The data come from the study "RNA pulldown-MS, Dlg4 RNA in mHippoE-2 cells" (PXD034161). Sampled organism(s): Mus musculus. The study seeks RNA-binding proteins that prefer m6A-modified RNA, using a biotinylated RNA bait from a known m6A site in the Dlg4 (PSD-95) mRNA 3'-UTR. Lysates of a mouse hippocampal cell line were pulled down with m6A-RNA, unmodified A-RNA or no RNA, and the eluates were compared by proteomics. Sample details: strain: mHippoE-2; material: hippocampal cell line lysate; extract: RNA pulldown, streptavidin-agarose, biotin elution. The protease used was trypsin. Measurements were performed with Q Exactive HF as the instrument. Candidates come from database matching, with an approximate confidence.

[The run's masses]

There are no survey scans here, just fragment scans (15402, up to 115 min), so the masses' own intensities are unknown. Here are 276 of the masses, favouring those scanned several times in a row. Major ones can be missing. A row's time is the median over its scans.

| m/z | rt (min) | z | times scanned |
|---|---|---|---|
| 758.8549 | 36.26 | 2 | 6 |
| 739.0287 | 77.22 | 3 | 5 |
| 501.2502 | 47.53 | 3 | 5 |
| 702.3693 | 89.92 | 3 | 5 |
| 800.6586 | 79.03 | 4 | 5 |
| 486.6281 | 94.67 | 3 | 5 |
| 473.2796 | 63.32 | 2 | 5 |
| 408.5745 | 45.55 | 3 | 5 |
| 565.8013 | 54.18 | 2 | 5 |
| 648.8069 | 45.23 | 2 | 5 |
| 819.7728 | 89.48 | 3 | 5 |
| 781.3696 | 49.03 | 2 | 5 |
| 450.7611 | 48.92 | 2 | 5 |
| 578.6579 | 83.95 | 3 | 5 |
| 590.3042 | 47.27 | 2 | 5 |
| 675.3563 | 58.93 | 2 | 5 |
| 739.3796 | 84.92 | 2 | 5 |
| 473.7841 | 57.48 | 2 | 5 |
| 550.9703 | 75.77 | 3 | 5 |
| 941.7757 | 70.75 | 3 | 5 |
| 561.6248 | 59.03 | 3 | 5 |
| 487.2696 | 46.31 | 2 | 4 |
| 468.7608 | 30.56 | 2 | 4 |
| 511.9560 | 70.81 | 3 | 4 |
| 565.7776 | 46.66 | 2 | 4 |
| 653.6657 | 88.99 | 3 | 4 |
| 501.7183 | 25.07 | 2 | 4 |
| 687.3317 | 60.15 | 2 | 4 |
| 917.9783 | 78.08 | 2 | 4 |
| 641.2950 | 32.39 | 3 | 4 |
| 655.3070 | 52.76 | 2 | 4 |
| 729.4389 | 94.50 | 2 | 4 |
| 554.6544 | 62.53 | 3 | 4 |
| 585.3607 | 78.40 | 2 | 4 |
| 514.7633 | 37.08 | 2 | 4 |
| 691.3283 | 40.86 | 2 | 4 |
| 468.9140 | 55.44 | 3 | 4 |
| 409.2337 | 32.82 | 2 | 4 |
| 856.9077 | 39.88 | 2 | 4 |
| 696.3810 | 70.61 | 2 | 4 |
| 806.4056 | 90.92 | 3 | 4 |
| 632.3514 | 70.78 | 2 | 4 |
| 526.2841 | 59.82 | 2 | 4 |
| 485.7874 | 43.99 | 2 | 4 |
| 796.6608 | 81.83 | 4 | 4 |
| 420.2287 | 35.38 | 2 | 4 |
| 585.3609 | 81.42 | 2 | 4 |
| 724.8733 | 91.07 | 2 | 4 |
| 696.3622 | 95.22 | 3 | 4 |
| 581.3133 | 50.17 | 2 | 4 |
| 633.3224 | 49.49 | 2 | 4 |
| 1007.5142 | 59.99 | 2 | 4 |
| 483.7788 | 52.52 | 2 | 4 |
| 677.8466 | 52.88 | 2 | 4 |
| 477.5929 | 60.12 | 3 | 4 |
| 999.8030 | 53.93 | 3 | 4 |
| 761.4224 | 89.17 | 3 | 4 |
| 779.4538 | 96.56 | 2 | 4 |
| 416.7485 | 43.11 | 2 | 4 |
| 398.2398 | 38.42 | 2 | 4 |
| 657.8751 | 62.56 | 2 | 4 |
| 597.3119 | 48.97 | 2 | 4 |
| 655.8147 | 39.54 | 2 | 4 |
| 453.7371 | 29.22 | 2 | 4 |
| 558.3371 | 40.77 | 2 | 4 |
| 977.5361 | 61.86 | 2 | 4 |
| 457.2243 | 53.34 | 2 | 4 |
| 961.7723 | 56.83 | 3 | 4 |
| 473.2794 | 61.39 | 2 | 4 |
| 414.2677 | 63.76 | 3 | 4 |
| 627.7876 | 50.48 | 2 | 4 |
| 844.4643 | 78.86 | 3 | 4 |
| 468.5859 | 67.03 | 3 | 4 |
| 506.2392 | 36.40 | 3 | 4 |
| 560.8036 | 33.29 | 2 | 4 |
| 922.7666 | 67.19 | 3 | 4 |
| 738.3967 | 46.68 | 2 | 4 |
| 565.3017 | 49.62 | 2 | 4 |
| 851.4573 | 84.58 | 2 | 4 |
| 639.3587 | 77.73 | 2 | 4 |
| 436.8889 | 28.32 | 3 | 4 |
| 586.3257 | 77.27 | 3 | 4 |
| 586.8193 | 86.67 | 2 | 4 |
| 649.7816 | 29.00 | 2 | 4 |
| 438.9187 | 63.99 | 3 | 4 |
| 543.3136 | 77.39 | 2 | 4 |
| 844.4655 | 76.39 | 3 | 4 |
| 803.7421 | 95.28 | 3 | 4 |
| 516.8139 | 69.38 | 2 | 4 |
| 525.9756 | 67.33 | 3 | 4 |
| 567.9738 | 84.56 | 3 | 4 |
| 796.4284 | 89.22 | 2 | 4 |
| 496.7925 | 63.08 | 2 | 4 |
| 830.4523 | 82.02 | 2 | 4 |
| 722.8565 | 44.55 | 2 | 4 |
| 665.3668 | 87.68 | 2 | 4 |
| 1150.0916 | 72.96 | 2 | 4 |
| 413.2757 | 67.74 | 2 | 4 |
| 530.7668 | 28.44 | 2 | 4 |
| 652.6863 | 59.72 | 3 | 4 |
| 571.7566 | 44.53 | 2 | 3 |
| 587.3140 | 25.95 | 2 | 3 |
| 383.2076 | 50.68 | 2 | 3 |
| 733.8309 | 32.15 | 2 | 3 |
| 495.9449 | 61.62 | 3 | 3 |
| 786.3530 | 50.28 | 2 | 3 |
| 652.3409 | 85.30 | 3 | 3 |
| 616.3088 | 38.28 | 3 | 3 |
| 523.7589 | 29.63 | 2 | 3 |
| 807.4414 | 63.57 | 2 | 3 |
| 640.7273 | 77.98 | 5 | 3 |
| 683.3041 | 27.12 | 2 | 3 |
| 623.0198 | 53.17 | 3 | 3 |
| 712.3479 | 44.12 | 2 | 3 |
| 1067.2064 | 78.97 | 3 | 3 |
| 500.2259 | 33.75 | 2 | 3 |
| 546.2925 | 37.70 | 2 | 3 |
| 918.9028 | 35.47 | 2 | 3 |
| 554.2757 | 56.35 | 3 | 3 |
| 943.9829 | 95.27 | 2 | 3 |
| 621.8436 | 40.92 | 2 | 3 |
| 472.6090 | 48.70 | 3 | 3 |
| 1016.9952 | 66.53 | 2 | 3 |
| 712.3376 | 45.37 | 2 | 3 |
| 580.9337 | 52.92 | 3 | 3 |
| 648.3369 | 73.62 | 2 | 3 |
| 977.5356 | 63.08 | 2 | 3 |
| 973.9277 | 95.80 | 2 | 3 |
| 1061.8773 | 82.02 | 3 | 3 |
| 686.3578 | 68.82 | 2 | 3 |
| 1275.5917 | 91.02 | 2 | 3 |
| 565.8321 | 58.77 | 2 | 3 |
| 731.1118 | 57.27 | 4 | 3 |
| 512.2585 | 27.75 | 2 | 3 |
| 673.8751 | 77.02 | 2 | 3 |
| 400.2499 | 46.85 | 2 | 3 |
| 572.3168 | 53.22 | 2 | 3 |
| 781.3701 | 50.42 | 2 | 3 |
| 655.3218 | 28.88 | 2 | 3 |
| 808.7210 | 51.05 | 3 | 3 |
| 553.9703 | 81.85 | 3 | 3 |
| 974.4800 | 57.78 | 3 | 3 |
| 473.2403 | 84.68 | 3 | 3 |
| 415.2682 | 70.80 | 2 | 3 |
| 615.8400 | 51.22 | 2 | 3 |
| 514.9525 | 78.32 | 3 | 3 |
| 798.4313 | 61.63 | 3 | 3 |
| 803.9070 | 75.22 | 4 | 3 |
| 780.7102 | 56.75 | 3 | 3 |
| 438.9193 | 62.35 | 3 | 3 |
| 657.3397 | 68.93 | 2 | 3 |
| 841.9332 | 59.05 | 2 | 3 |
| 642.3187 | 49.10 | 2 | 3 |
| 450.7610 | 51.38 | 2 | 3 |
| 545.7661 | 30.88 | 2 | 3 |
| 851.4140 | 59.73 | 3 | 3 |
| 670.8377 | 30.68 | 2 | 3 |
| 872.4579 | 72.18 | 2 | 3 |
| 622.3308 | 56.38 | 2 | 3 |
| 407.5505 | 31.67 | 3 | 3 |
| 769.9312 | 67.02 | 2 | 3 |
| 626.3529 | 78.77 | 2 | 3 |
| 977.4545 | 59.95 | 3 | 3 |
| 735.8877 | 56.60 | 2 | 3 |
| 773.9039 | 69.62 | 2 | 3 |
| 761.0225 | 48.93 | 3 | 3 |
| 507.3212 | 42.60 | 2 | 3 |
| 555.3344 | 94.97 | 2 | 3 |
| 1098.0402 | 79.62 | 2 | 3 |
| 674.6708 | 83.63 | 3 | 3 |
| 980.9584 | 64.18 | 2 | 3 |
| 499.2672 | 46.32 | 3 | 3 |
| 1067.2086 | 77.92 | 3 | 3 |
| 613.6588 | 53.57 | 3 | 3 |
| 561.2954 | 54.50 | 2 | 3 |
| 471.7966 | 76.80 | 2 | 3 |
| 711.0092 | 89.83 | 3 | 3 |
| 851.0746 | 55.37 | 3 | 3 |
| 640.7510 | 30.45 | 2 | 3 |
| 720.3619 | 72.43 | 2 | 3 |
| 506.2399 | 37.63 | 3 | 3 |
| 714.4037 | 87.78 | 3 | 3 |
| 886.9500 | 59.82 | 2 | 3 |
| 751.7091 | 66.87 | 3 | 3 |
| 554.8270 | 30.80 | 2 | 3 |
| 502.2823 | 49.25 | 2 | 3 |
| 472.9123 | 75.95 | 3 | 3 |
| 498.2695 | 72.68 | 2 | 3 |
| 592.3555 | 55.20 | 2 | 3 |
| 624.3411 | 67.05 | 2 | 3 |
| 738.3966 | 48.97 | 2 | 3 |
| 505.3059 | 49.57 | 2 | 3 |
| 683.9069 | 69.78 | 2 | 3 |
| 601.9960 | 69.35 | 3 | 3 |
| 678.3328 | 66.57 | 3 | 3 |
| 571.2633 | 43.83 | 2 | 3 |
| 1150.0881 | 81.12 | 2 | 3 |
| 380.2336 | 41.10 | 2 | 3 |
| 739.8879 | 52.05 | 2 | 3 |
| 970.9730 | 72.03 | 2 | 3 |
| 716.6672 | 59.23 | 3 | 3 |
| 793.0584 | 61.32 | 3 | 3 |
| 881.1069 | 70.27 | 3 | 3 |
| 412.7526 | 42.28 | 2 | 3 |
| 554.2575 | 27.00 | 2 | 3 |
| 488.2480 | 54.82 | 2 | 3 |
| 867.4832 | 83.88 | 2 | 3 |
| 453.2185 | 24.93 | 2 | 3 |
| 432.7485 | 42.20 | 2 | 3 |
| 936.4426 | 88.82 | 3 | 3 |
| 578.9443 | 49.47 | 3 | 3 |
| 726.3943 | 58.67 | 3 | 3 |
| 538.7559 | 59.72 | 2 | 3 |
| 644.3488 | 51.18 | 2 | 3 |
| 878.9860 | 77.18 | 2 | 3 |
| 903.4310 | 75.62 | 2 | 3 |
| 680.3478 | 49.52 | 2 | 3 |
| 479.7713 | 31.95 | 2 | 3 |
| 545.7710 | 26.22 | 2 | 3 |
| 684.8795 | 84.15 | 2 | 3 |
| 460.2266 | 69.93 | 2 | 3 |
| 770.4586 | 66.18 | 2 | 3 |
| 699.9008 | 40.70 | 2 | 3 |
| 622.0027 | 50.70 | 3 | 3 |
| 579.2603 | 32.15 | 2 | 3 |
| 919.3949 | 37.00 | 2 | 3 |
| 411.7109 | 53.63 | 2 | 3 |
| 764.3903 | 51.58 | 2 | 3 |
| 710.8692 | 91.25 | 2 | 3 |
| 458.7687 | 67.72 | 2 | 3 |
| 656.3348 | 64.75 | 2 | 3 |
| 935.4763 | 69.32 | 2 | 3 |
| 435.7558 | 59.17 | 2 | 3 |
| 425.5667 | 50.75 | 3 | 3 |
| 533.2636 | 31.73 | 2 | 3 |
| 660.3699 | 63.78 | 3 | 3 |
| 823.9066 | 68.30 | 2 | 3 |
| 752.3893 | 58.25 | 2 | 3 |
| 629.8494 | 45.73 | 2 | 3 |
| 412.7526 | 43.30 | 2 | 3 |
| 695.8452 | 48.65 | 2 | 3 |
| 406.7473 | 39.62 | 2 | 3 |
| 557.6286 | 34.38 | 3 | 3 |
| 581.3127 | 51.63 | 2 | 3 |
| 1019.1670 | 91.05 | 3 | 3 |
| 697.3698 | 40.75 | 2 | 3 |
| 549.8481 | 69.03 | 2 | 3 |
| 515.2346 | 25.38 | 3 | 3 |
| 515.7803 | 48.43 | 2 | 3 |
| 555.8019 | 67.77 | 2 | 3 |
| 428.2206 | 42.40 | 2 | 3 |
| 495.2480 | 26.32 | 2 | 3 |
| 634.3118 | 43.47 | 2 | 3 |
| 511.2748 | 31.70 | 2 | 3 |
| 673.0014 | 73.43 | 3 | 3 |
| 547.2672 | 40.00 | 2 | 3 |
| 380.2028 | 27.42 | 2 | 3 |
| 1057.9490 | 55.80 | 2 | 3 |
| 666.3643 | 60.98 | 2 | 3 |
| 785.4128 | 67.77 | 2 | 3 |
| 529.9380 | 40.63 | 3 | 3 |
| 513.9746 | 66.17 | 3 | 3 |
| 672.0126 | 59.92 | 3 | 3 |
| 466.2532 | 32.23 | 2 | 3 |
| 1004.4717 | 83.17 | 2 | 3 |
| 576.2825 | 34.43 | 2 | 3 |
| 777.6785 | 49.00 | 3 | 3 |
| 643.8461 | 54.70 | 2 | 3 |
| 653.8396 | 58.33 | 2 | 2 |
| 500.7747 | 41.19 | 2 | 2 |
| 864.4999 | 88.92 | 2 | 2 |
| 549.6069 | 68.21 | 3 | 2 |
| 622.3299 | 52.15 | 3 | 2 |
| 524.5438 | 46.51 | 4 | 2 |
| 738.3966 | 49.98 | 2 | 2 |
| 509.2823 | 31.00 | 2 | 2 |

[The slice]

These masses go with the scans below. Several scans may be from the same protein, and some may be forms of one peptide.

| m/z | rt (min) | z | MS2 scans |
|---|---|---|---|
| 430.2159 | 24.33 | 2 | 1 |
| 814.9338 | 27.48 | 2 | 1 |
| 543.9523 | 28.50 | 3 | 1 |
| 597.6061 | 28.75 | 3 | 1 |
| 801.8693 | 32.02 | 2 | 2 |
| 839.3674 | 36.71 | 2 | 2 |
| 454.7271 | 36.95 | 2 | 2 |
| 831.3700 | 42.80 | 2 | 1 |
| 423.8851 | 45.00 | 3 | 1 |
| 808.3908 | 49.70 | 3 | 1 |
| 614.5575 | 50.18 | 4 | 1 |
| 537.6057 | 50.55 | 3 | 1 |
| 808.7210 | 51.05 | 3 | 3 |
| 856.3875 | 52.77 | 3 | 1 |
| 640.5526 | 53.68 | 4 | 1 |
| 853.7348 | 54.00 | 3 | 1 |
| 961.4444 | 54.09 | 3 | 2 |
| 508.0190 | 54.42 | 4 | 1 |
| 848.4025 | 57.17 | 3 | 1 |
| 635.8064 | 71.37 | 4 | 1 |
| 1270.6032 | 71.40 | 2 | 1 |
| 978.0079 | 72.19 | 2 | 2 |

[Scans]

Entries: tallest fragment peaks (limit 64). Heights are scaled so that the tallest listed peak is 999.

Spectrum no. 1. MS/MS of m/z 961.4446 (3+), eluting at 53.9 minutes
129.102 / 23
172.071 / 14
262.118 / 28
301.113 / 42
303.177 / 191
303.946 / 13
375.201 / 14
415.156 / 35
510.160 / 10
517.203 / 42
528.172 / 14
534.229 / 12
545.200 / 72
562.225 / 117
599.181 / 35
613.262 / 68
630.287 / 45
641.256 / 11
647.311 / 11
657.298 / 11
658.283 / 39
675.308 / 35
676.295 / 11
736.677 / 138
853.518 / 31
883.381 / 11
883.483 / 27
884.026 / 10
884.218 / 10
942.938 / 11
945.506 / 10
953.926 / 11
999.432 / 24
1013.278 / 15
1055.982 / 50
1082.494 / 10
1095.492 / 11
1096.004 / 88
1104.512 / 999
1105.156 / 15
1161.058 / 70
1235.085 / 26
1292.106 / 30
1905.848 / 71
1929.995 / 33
Peptide: NGENFIPPENETQGSLRPPEEEDQR
ID confidence: probable, 90%
Source protein: Nestin (Nes, Q6P5H2)
Assigned peaks:
1104.51 y19^2
303.18 y2
562.23 b5
1096.00 y19-NH3^2
545.20 b5-NH3
1161.06 y20^2
1055.98 y18^2
301.11 b3
658.28 b6-NH3
675.31 b6
415.16 b4
262.12 internal NF
999.43 y8
172.07 b2
375.20 internal NFI
534.23 a5
657.30 b6-H2O
647.31 a6
942.94 y16^2
676.30 y5

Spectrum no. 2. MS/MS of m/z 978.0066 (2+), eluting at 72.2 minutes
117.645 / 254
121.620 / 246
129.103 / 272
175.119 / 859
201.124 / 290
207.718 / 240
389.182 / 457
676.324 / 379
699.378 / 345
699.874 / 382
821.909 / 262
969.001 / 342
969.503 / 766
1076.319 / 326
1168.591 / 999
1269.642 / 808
Peptide: SLLEDKTHEILGSLEDR
ID confidence: probable, 90%
Source protein: Nestin (Nes, Q6P5H2)
Assigned peaks:
1168.59 y10
175.12 y1
1269.64 y11
969.50 precursor-NH3^2
699.87 y12^2 M+1
676.32 y6
699.38 y12^2
969.00 precursor-H2O^2
201.12 b2

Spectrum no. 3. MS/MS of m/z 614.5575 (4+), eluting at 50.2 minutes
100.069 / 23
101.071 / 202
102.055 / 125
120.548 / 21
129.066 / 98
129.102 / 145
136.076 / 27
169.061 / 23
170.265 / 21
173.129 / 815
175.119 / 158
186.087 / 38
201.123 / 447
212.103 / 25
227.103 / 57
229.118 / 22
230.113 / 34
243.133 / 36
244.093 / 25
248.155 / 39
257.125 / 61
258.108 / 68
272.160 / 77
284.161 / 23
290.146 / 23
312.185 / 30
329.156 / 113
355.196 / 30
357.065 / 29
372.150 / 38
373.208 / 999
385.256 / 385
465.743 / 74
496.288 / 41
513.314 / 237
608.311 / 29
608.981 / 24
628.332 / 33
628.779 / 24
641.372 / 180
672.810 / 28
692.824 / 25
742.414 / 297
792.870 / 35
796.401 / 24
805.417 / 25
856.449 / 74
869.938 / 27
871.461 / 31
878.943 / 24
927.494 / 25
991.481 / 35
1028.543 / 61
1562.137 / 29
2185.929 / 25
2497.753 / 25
Peptide: SLAGQDQEEQKLEQETQQPLR
ID confidence: probable, 90%
Source protein: Nestin (Nes, Q6P5H2)
Assigned peaks:
173.13 a2
201.12 b2
385.26 y3
742.41 y6
513.31 y4
101.07 imm. Q
641.37 y5
175.12 y1
102.06 imm. E
129.07 internal AG
272.16 b3
258.11 internal QE
257.13 internal QQ
496.29 y4-NH3
186.09 internal GQ
372.15 internal QDQ
243.13 internal LE
991.48 y16-NH3^2
230.11 internal TQ
871.46 y7
869.94 y14-NH3^2
244.09 internal QD
212.10 internal TQ-H2O
805.42 y13-NH3^2

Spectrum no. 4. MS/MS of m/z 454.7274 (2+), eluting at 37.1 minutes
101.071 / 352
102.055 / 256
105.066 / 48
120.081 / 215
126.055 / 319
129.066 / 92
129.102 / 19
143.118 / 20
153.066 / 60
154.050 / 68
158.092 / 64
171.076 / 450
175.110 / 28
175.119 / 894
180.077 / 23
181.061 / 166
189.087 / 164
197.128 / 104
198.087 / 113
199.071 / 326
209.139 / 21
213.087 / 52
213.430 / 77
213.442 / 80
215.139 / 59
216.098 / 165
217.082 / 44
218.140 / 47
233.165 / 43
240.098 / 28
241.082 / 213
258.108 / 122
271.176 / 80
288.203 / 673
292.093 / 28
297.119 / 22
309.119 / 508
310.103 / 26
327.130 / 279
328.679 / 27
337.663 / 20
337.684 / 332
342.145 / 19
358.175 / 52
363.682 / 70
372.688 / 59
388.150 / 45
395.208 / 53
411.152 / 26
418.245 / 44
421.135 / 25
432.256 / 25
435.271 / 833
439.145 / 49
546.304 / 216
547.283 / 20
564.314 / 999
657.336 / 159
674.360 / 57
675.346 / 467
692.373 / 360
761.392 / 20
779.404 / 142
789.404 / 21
Peptide: ESQEFLR
ID confidence: confident, 99%
Source protein: Nestin (Nes, Q6P5H2)
Assigned peaks:
564.31 y4
175.12 y1
435.27 y3
288.20 y2
675.35 y5-NH3
692.37 y5
101.07 imm. Q
337.68 y5-H2O^2
199.07 b2-H2O
327.13 b3-H2O
102.06 a1
546.30 y4-H2O
120.08 imm. F
216.10 internal SQ
189.09 a2
779.40 y6
258.11 internal QE
198.09 internal SQ-H2O
271.18 y2-NH3
158.09 y1-NH3
674.36 y5-H2O
418.25 y3-NH3
217.08 b2
240.10 internal QE-H2O
761.39 y6-H2O
547.28 y4-NH3

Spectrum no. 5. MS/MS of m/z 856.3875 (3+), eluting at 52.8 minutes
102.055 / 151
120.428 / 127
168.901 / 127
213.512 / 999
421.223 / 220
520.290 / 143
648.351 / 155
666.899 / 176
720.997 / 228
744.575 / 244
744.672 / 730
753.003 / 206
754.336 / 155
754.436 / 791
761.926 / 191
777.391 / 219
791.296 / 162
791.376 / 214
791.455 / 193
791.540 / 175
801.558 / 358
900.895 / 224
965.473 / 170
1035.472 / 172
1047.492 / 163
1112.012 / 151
Peptide: ESQEFLRSPEAEEEEEQVM[Oxidation]VR
ID confidence: probable, 90%
Source protein: Nestin (Nes, Q6P5H2)
Assigned peaks:
421.22 y3
777.39 y6
1035.47 y8
1047.49 y17^2
648.35 y5
1112.01 y18^2
102.06 a1
520.29 y4

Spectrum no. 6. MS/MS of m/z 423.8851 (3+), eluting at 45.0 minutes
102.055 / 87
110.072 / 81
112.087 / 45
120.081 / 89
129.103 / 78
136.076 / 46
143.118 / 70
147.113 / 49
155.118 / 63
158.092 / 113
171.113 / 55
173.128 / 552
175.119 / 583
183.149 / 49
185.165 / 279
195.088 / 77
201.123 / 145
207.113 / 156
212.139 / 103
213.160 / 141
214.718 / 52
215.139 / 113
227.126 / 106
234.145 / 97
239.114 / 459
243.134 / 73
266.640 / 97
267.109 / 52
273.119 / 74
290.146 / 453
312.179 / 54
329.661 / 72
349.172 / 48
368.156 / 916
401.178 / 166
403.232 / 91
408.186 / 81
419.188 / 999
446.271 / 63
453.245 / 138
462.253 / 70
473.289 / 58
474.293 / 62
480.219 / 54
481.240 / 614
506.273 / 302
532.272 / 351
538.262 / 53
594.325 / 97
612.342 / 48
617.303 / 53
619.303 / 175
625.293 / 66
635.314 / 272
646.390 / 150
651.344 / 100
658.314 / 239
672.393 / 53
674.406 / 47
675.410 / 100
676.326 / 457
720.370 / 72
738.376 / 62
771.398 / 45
Peptide: THEILGSLEDR
ID confidence: confident, 99%
Source protein: Nestin (Nes, Q6P5H2)
Assigned peaks:
419.19 y3
368.16 b3
481.24 b4
175.12 y1
173.13 internal SL-CO
239.11 b2
676.33 y6
290.15 y2
532.27 y4
658.31 y6-H2O
619.30 y5
401.18 y3-H2O
201.12 internal SL
453.25 a4
158.09 y1-NH3
215.14 internal EI-CO
651.34 b6
594.33 b5
266.64 y4^2
102.06 imm. E
110.07 imm. H
273.12 y2-NH3
243.13 internal EI
329.66 y6-H2O^2
720.37 b7-H2O
143.12 internal LG-CO
738.38 b7
171.11 internal LG
267.11 internal HE
112.09 imm. R-NH3
771.40 y7-H2O

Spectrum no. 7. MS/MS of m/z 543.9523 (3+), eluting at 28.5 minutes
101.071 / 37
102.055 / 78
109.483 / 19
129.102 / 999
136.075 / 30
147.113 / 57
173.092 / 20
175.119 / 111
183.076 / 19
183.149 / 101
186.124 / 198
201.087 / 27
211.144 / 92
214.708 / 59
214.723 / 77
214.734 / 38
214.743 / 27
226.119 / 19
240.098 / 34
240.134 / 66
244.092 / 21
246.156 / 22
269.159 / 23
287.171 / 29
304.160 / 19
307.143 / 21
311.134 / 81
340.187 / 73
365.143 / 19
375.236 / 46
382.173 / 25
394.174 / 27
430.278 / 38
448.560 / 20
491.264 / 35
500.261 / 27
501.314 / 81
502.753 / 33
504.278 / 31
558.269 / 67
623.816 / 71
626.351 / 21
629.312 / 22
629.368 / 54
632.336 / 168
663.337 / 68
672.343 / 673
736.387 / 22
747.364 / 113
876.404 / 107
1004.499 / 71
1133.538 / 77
Peptide: TGKPLEKEN[Deamidated]QESLR
ID confidence: confident, 98%
Source protein: Nestin (Nes, Q6P5H2)
Assigned peaks:
672.34 y11^2
186.12 internal GK
632.34 y5
747.36 y6
175.12 y1
876.40 y7
183.15 internal PL-CO
211.14 internal PL
102.06 imm. E
1133.54 y9
340.19 internal PLE
1004.50 y8
623.82 y10^2
663.34 y11-H2O^2
558.27 y9-H2O^2
375.24 y3
101.07 imm. Q
491.26 y12^3
502.75 y8^2
504.28 y4
287.17 b3
269.16 b3-H2O
736.39 y12^2
244.09 internal N[Deamidated]Q
626.35 b6

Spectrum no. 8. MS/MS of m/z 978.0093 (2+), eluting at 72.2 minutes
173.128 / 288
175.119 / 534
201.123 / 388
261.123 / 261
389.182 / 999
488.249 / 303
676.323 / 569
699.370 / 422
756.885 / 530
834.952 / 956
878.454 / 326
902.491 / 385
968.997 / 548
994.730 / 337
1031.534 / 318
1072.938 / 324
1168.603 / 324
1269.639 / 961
The same precursor as scan 2 and at about the same time. Shared peaks include scan 2's b2, y1, y6, y10, y11 and y12^2.
Peptide: SLLEDKTHEILGSLEDR
ID confidence: confident, 99%
Source protein: Nestin (Nes, Q6P5H2)
Assigned peaks:
1269.64 y11
676.32 y6
969.00 precursor-H2O^2
175.12 y1
756.89 y13^2
699.37 y12^2
201.12 b2
902.49 y8
1168.60 y10
1031.53 y9
173.13 a2

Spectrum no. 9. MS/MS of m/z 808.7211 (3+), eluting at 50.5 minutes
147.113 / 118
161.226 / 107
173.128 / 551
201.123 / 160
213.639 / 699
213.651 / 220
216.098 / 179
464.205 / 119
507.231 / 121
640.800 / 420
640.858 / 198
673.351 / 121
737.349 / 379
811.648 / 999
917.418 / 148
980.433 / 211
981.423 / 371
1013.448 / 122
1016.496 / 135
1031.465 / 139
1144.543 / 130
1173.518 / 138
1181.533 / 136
Peptide: SLDKENQESLVSLN[Deamidated]EGGM[Oxidation]ETVK
ID confidence: probable, 85%
Source protein: Nestin (Nes, Q6P5H2)
Assigned peaks:
173.13 a2
640.80 y12^2
737.35 y7
981.42 y9
201.12 b2
917.42 y17-H2O^2
1031.47 b9
1181.53 y11
1144.54 b10
1013.45 b9-H2O
507.23 b9-H2O^2
673.35 y7-CH4SO
464.21 b8-NH3^2
147.11 y1

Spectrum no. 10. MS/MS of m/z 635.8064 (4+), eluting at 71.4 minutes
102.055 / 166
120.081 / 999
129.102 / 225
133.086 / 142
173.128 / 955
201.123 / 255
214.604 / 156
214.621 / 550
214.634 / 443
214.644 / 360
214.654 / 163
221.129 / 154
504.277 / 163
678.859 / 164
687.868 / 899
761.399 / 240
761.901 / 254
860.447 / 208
Peptide: SLEDESQETFGSLEKENLESLR
ID confidence: possible, 60%
Source protein: Nestin (Nes, Q6P5H2), if the peptide is right
Assigned peaks:
120.08 imm. F
173.13 a2
687.87 y12^2
201.12 b2
761.90 y13^2 M+1
761.40 y13^2
860.45 y7
102.06 imm. E
678.86 y12-H2O^2
504.28 y4

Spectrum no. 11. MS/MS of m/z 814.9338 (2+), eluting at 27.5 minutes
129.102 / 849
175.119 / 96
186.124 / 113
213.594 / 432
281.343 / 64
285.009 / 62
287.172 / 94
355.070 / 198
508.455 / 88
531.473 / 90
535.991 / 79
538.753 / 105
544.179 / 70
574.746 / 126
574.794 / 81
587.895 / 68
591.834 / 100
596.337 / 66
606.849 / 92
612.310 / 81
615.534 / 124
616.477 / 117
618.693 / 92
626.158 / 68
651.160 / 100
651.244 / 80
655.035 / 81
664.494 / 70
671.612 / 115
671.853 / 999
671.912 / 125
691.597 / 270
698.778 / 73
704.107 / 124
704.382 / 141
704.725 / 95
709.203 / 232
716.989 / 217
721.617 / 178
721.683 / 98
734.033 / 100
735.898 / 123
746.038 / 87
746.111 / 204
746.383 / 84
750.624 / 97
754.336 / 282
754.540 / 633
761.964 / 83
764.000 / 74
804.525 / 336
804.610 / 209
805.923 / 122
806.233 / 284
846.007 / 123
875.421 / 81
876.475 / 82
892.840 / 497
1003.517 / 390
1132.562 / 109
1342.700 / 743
Compared with scan 7, the neutral mass is about 0.98 Da lighter. Shared peaks include scan 7's b3 and y1. Moved by the same mass, divided by the ion's charge: that scan's y6 to 746.38, y7 to 875.42, y8 to 1003.52, y9 to 1132.56, y11^2 to 671.85.
Peptide: TGKPLEKENQESLR
ID confidence: confident, 99%
Source protein: Nestin (Nes, Q6P5H2)
Assigned peaks:
671.85 y11^2
1342.70 y11
1003.52 y8
735.90 y12^2
805.92 precursor-H2O^2
1132.56 y9
175.12 y1
287.17 b3
746.38 y6
875.42 y7

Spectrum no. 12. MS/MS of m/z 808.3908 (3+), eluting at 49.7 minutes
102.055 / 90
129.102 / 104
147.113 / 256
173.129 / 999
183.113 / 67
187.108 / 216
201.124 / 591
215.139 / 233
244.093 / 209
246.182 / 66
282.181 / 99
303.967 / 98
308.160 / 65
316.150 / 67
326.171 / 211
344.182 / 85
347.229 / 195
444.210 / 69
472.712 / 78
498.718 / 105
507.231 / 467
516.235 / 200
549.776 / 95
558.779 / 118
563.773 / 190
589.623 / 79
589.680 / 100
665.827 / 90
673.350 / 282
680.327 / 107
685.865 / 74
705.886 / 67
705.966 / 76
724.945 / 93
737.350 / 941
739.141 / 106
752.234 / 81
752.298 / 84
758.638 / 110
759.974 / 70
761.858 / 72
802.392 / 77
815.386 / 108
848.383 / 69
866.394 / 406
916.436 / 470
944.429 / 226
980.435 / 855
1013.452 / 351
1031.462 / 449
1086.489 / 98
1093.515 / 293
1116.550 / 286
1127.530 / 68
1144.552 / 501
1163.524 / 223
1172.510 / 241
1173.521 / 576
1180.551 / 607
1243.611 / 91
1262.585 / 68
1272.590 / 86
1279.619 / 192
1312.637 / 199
Relative to scan 9, this peptide measures about 0.99 Da lighter. Recurring here: that scan's b2, b9, b10, y1 and y7. Shifted by that mass: scan 9's y9 to 980.44, y11 to 1180.55.
Peptide: SLDKENQESLVSLNEGGM[Oxidation]ETVK
ID confidence: confident, 99%
Source protein: Nestin (Nes, Q6P5H2)
Assigned peaks:
173.13 a2
737.35 y7
980.44 y9
1180.55 y11
201.12 b2
1144.55 b10
916.44 a8
507.23 b9-H2O^2
1031.46 b9
866.39 y8
1013.45 b9-H2O
1093.52 y10
1116.55 a10
673.35 y7-CH4SO
147.11 y1
944.43 b8
1163.52 y11-NH3
187.11 internal VS
244.09 internal EN
516.24 b9^2
1312.64 b12-H2O
347.23 y3
1279.62 y12
563.77 b10-H2O^2
815.39 b7
680.33 y6
129.10 y1-H2O
1243.61 b11
102.06 imm. E
665.83 b12^2
802.39 precursor-H2O^3
444.21 internal SLNE
848.38 y8-H2O
1127.53 b10-NH3
1262.59 y12-NH3
183.11 b2-H2O
316.15 b3
246.18 y2

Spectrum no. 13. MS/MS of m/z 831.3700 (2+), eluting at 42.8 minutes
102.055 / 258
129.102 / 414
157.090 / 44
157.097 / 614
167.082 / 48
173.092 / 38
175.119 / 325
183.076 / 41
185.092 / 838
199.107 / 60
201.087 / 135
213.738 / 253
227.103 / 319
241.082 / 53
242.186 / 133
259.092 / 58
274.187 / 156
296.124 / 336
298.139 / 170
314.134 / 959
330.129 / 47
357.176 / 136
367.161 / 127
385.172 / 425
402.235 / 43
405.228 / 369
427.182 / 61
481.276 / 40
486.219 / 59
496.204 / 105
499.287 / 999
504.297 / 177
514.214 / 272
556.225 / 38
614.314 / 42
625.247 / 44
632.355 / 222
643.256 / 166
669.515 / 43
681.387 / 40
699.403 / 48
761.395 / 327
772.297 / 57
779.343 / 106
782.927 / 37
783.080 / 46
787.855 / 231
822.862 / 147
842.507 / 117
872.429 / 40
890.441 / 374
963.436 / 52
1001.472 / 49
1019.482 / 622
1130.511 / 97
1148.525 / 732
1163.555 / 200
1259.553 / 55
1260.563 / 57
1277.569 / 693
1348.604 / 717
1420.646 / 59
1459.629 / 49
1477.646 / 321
Peptide: SPEAEEEEEQVMVR
ID confidence: confident, 99%
Source protein: Nestin (Nes, Q6P5H2)
Assigned peaks:
314.13 b3
185.09 b2
1148.53 y9
1348.60 y11
1277.57 y10
1019.48 y8
157.10 a2
385.17 b4
890.44 y7
405.23 y3
296.12 b3-H2O
761.40 y6
175.12 y1
1477.65 y12
227.10 internal PE
514.21 b5
102.06 imm. E
787.86 y13^2
632.36 y5
504.30 y4
298.14 internal PEA
643.26 b6
274.19 y2
822.86 precursor-NH3^2
357.18 a4
201.09 internal EA
367.16 b4-H2O
779.34 y13-NH3^2
496.20 b5-H2O
1130.51 y9-H2O
427.18 internal PEAE
199.11 internal PE-CO
486.22 a5
259.09 internal EE
772.30 b7
1260.56 y10-H2O M+1
1259.55 y10-H2O
241.08 internal EE-H2O
1001.47 y8-H2O
1459.63 y12-H2O
167.08 b2-H2O
330.13 internal EAE
625.25 b6-H2O
183.08 internal EA-H2O
872.43 y7-H2O
556.23 internal PEAEE
173.09 internal EA-CO

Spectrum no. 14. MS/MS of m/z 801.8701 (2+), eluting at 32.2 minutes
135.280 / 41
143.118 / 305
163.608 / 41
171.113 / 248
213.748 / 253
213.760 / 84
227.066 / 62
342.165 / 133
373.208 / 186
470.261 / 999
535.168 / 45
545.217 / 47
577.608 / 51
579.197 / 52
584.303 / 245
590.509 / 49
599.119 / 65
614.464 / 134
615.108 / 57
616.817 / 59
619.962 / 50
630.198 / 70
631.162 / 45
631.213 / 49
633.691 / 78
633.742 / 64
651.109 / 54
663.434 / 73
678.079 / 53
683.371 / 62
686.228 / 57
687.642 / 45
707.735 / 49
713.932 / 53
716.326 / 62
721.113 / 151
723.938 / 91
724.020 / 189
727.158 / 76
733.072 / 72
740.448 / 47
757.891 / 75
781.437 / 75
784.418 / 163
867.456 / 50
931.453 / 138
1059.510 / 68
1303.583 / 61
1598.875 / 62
Peptide: AVEDEQM[Oxidation]TVNPPEK
ID confidence: confident, 99%
Source protein: Nestin (Nes, Q6P5H2)
Assigned peaks:
470.26 y4
143.12 a2
171.11 b2
584.30 y5
373.21 y3
784.42 y7
931.45 y8
1059.51 y9
683.37 y6
1303.58 y11
867.46 y8-CH4SO

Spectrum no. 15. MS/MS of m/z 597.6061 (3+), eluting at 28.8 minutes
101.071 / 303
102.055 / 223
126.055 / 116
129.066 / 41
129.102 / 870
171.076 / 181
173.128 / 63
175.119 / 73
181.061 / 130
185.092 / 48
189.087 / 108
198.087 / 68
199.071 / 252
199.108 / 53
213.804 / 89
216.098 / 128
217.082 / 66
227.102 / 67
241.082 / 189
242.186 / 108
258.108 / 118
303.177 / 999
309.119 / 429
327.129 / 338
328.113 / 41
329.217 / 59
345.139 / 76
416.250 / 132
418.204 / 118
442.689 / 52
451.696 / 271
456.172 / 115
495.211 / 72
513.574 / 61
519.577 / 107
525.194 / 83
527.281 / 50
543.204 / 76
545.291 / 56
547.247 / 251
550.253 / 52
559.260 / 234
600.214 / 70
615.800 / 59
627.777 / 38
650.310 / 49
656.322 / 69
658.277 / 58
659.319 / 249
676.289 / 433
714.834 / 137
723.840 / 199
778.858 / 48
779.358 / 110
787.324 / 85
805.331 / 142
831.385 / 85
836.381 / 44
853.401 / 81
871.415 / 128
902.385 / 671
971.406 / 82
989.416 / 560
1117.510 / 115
Peptide: ESQESLKSPEEEDQR
ID confidence: confident, 99%
Source protein: Nestin (Nes, Q6P5H2)
Assigned peaks:
303.18 y2
902.39 y7
989.42 y8
676.29 y5
327.13 b3-H2O
101.07 imm. Q
451.70 y7^2
199.07 b2-H2O
547.25 y4
659.32 y11^2
559.26 y9^2
102.06 a1
723.84 y12^2
805.33 y6
714.83 y12-H2O^2
416.25 internal SLKS
216.10 internal SQ
871.42 b8-H2O
418.20 y3
258.11 internal QE
1117.51 y9
456.17 b4-H2O
779.36 y13-NH3^2
242.19 internal LK
189.09 a2
787.32 y6-H2O
831.39 y14^2
971.41 y8-H2O
345.14 b3
543.20 b5-H2O
175.12 y1
495.21 y8^2
600.21 internal PEEED
198.09 internal SQ-H2O
227.10 internal PE
217.08 b2
329.22 internal SLK
615.80 y10^2
658.28 y5-H2O
199.11 internal PE-CO
442.69 y7-H2O^2
550.25 y9-H2O^2
650.31 y11-H2O^2
185.09 internal SP
778.86 y13-H2O^2
328.11 b3-NH3

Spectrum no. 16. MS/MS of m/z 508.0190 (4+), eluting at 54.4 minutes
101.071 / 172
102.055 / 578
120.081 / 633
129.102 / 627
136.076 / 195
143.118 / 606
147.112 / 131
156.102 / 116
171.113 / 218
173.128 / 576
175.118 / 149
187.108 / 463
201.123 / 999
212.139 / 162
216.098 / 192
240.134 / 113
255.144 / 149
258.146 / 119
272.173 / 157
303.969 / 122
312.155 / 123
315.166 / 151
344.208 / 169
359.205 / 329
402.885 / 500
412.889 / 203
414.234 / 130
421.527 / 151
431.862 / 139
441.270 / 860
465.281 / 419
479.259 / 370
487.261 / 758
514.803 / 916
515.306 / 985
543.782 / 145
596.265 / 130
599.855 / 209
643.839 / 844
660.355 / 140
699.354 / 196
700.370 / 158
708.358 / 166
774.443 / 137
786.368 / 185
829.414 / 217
Peptide: VSQVSLESLEKENVQSPR
ID confidence: confident, 99%
Source protein: Nestin (Nes, Q6P5H2)
Assigned peaks:
643.84 y11^2
487.26 y4
102.06 imm. E
187.11 b2
479.26 y8^2
359.21 y3
829.41 y7
699.35 y12-H2O^2
101.07 imm. Q
708.36 y12^2
700.37 y6
272.17 y2
315.17 b3
255.14 y2-NH3
175.12 y1
543.78 y9^2
414.23 b4

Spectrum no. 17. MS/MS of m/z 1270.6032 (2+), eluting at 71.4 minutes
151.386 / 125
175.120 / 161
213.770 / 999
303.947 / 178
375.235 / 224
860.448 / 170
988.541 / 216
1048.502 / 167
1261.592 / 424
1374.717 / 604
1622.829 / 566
Peptide: SLEDESQETFGSLEKENLESLR
ID confidence: probable, 90%
Source protein: Nestin (Nes, Q6P5H2)
Assigned peaks:
1374.72 y12
1622.83 y14
1261.59 precursor-H2O^2
375.24 y3
988.54 y8
860.45 y7
1048.50 y18^2
175.12 y1

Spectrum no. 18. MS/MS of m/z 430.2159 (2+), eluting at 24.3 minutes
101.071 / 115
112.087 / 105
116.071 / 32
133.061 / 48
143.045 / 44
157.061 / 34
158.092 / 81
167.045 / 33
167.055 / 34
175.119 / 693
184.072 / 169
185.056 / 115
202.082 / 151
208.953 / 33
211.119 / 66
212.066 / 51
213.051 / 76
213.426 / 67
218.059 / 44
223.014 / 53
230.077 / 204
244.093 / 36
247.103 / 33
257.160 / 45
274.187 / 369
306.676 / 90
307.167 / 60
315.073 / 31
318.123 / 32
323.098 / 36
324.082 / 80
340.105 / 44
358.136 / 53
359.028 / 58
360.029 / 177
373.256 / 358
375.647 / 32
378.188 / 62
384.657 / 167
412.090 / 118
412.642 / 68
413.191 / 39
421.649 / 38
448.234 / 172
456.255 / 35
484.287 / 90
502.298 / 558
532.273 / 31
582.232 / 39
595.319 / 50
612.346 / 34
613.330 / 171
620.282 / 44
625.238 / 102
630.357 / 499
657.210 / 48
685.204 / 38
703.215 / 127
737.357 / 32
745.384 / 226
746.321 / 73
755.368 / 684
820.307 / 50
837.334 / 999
Peptide: NDQEVVR
ID confidence: confident, 99%
Source protein: Nestin (Nes, Q6P5H2)
Assigned peaks:
175.12 y1
502.30 y4
630.36 y5
274.19 y2
373.26 y3
745.38 y6
230.08 b2
613.33 y5-NH3
202.08 a2
101.07 imm. Q
112.09 imm. R-NH3
484.29 y4-H2O
306.68 y5-H2O^2
158.09 y1-NH3
213.05 b2-NH3
307.17 y5-NH3^2
358.14 b3
212.07 b2-H2O
257.16 y2-NH3
244.09 internal DQ
612.35 y5-H2O

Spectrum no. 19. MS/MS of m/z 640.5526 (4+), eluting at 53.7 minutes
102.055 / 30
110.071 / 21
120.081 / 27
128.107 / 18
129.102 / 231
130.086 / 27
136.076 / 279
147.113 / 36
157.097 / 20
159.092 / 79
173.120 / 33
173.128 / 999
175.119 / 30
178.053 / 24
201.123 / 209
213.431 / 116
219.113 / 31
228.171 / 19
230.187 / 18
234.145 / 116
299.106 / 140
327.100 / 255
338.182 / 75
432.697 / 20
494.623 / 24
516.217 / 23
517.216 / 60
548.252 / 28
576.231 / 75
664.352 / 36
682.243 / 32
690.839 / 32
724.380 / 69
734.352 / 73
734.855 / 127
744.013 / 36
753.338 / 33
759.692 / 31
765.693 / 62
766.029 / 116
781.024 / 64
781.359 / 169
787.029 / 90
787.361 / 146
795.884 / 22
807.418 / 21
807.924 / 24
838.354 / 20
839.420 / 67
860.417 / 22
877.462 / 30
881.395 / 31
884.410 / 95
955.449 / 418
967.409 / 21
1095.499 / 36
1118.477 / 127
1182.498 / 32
Peptide: SLEGENHDPLSSVVKEEQM[Oxidation]AESK
ID confidence: probable, 90%
Source protein: Nestin (Nes, Q6P5H2)
Assigned peaks:
173.13 a2
129.10 y1-H2O
201.12 b2
787.36 y21^3 M+1
734.86 y13^2 M+1
234.15 y2
787.03 y21^3
734.35 y13^2
839.42 y15^2
744.01 y20^3
1095.50 y9
147.11 y1
690.84 y12^2
102.06 imm. E
548.25 y9^2
130.09 y1-NH3
807.92 y15-CH4SO^2 M+1
807.42 y15-CH4SO^2
967.41 y8
110.07 imm. H
838.35 y7

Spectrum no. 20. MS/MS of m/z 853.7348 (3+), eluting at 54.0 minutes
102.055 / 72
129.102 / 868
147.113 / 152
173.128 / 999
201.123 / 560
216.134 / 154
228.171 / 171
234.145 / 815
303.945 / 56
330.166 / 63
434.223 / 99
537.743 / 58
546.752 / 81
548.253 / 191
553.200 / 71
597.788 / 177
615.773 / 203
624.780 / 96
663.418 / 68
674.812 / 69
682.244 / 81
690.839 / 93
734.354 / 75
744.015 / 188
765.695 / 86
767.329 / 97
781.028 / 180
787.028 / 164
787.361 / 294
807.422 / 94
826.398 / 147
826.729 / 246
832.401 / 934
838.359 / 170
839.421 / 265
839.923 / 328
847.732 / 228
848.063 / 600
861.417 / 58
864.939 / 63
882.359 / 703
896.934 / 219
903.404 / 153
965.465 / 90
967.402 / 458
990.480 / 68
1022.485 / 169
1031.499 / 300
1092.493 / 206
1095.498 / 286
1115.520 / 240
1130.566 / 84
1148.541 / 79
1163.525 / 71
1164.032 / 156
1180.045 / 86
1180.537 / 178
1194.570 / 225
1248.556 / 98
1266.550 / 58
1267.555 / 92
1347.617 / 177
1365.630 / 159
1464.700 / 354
Same neutral mass as scan 19, at another charge and at about the same time. Recurring here: scan 19's y8, y9, y9^2, y12^2, y13^2, y15^2, y20^3 and y21^3.
Peptide: SLEGENHDPLSSVVKEEQM[Oxidation]AESK
ID confidence: confident, 99%
Source protein: Nestin (Nes, Q6P5H2)
Assigned peaks:
173.13 a2
832.40 precursor-CH4SO^3
129.10 y1-H2O
234.15 y2
882.36 b8
848.06 precursor-NH3^3
201.12 b2
967.40 y8
1464.70 b14
839.92 y15^2 M+1
1031.50 y9-CH4SO
787.36 y21^3 M+1
1095.50 y9
839.42 y15^2
1115.52 y20^2
847.73 precursor-H2O^3
1194.57 y10
896.93 y16^2
1092.49 b10
548.25 y9^2
744.02 y20^3
1180.54 y21^2 M+1
1347.62 b13-H2O
597.79 y10^2
228.17 internal VK
838.36 y7
1022.49 y18^2
787.03 y21^3
1365.63 b13
1164.03 b21^2 M+1
216.13 y2-H2O
903.40 y8-CH4SO
147.11 y1
434.22 y4
1248.56 b12-H2O
767.33 b7
624.78 b12-H2O^2
807.42 y15-CH4SO^2
690.84 y12^2
965.47 y17^2
1180.05 y21^2
1130.57 y10-CH4SO
546.75 b10^2
734.35 y13^2
102.06 imm. E
1163.53 b21^2
990.48 y18-CH4SO^2
330.17 b3
864.94 y16-CH4SO^2
537.74 b10-H2O^2
861.42 b16^2
1266.55 b12

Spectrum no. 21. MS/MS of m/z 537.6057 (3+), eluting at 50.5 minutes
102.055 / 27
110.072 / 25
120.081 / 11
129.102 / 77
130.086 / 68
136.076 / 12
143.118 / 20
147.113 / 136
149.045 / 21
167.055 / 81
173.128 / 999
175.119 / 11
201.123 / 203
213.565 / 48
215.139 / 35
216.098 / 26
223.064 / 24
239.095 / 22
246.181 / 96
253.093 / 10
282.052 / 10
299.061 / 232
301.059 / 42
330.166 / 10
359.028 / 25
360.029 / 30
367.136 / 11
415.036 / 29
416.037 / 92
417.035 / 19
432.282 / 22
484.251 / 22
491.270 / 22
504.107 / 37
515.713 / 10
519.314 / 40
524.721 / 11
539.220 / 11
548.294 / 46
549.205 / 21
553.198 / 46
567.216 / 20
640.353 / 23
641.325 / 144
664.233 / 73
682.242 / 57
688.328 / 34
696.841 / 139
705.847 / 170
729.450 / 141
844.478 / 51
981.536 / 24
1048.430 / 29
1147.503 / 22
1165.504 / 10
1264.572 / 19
Compared with scan 20, the neutral mass is about 948.39 Da lighter. Shared peaks include scan 20's b2, b3 and y1. Moved by the same mass, divided by the ion's charge: that scan's y10 to 246.18 (y2 here), y17^2 to 491.27 (y9^2 here), y18^2 to 548.29 (y10^2 here), y20^2 to 641.33 (y12^2 here), y21^2 to 705.85 (y13^2 here).
Peptide: SLEGENHDPLSSVVK
ID confidence: confident, 99%
Source protein: Nestin (Nes, Q6P5H2)
Assigned peaks:
173.13 y3^2
201.12 b2
705.85 y13^2
641.33 y12^2
729.45 y7
696.84 y13-H2O^2
147.11 y1
246.18 y2
129.10 y1-H2O
130.09 y1-NH3
844.48 y8
548.29 y10^2
519.31 y5
102.06 imm. E
110.07 imm. H
981.54 y9
491.27 y9^2
432.28 y4
367.14 internal NHD
330.17 b3
253.09 internal HD

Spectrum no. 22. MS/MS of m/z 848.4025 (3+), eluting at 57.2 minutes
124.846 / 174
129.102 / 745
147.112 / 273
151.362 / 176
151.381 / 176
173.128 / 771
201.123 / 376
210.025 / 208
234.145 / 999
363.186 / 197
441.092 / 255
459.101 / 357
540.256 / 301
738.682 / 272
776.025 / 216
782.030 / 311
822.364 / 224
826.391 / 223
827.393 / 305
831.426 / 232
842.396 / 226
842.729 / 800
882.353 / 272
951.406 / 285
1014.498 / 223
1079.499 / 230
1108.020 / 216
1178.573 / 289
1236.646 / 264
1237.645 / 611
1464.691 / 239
Against scan 19, this peptide measures about 16.00 Da lighter. The peaks in common include scan 19's b2, y1 and y2. Shifted by that mass, divided by the ion's charge: scan 19's y7 to 822.36, y8 to 951.41, y9 to 1079.50, y9^2 to 540.26, y15^2 to 831.43.
Peptide: SLEGENHDPLSSVVKEEQMAESK
ID confidence: probable, 90%
Source protein: Nestin (Nes, Q6P5H2)
Assigned peaks:
234.15 y2
842.73 precursor-NH3^3
173.13 a2
129.10 y1-H2O
201.12 b2
540.26 y9^2
1178.57 y10
951.41 y8
147.11 y1
738.68 y20^3
882.35 b8
1464.69 b14
831.43 y15^2
1079.50 y9
842.40 precursor-H2O^3
822.36 y7
1014.50 y18^2
363.19 y3

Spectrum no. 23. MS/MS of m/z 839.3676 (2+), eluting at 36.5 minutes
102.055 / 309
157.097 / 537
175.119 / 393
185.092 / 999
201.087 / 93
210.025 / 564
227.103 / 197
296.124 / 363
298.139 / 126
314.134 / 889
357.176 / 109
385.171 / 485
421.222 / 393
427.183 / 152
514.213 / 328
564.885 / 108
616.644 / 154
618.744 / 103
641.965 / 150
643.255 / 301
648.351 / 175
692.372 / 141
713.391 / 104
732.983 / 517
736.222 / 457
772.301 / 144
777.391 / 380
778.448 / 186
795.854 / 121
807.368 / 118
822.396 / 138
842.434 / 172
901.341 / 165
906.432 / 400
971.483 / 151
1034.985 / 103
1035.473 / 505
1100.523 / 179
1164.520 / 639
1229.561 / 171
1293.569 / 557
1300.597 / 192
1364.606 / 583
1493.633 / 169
Against scan 13, this peptide measures about 16.00 Da heavier. Shared peaks include that scan's b2, b3, b4, b5, b6, b7 and y1. Moved by the same mass: that scan's y3 to 421.22, y5 to 648.35, y6 to 777.39, y7 to 906.43, y8 to 1035.47.
Peptide: SPEAEEEEEQVM[Oxidation]VR
ID confidence: confident, 99%
Source protein: Nestin (Nes, Q6P5H2)
Assigned peaks:
185.09 b2
314.13 b3
1164.52 y9
1364.61 y11
1293.57 y10
157.10 a2
1035.47 y8
385.17 b4
906.43 y7
175.12 y1
421.22 y3
777.39 y6
296.12 b3-H2O
514.21 b5
102.06 imm. E
643.26 b6
227.10 internal PE
1300.60 y11-CH4SO
1100.52 y9-CH4SO
648.35 y5
842.43 y7-CH4SO
1229.56 y10-CH4SO
1493.63 y12
901.34 b8
427.18 internal PEAE
971.48 y8-CH4SO
772.30 b7
298.14 internal PEA
795.85 y13^2
807.37 precursor-CH4SO^2
357.18 a4
713.39 y6-CH4SO
201.09 internal EA

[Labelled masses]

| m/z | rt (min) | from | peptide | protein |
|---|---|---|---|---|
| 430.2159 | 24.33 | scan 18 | NDQEVVR | Nes |
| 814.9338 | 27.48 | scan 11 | TGKPLEKENQESLR | Nes |
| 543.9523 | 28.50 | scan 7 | TGKPLEKEN[Deamidated]QESLR | Nes |
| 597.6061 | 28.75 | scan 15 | ESQESLKSPEEEDQR | Nes |
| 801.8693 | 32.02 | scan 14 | AVEDEQM[Oxidation]TVNPPEK | Nes |
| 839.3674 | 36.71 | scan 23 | SPEAEEEEEQVM[Oxidation]VR | Nes |
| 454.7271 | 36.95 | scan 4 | ESQEFLR | Nes |
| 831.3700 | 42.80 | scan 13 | SPEAEEEEEQVMVR | Nes |
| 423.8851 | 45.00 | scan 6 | THEILGSLEDR | Nes |
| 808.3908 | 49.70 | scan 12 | SLDKENQESLVSLNEGGM[Oxidation]ETVK | Nes |
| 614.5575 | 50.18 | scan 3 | SLAGQDQEEQKLEQETQQPLR | Nes |
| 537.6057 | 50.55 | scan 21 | SLEGENHDPLSSVVK | Nes |
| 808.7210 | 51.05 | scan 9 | SLDKENQESLVSLN[Deamidated]EGGM[Oxidation]ETVK | Nes |
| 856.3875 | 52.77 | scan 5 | ESQEFLRSPEAEEEEEQVM[Oxidation]VR | Nes |
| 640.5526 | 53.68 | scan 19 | SLEGENHDPLSSVVKEEQM[Oxidation]AESK | Nes |
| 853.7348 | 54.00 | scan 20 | SLEGENHDPLSSVVKEEQM[Oxidation]AESK | Nes |
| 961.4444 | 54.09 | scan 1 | NGENFIPPENETQGSLRPPEEEDQR | Nes |
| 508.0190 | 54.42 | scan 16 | VSQVSLESLEKENVQSPR | Nes |
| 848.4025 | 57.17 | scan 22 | SLEGENHDPLSSVVKEEQMAESK | Nes |
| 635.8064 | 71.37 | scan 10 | SLEDESQETFGSLEKENLESLR (uncertain) | Nes, if the peptide is right |
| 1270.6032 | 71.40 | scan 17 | SLEDESQETFGSLEKENLESLR | Nes |
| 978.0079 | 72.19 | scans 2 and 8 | SLLEDKTHEILGSLEDR | Nes |

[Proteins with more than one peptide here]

- Scans 1, 2, 3, 4, 5, 6, 7, 8, 9, 11, 12, 13, 14, 15, 16, 17, 18, 19, 20, 21, 22 and 23: 16 peptides of Nestin (Nes, Q6P5H2). These scans cover residues 812-840, 879-896, 907-948, 956-999, 1010-1066 and 1077-1105 of its 1864 residues. Scan 10 may belong here too.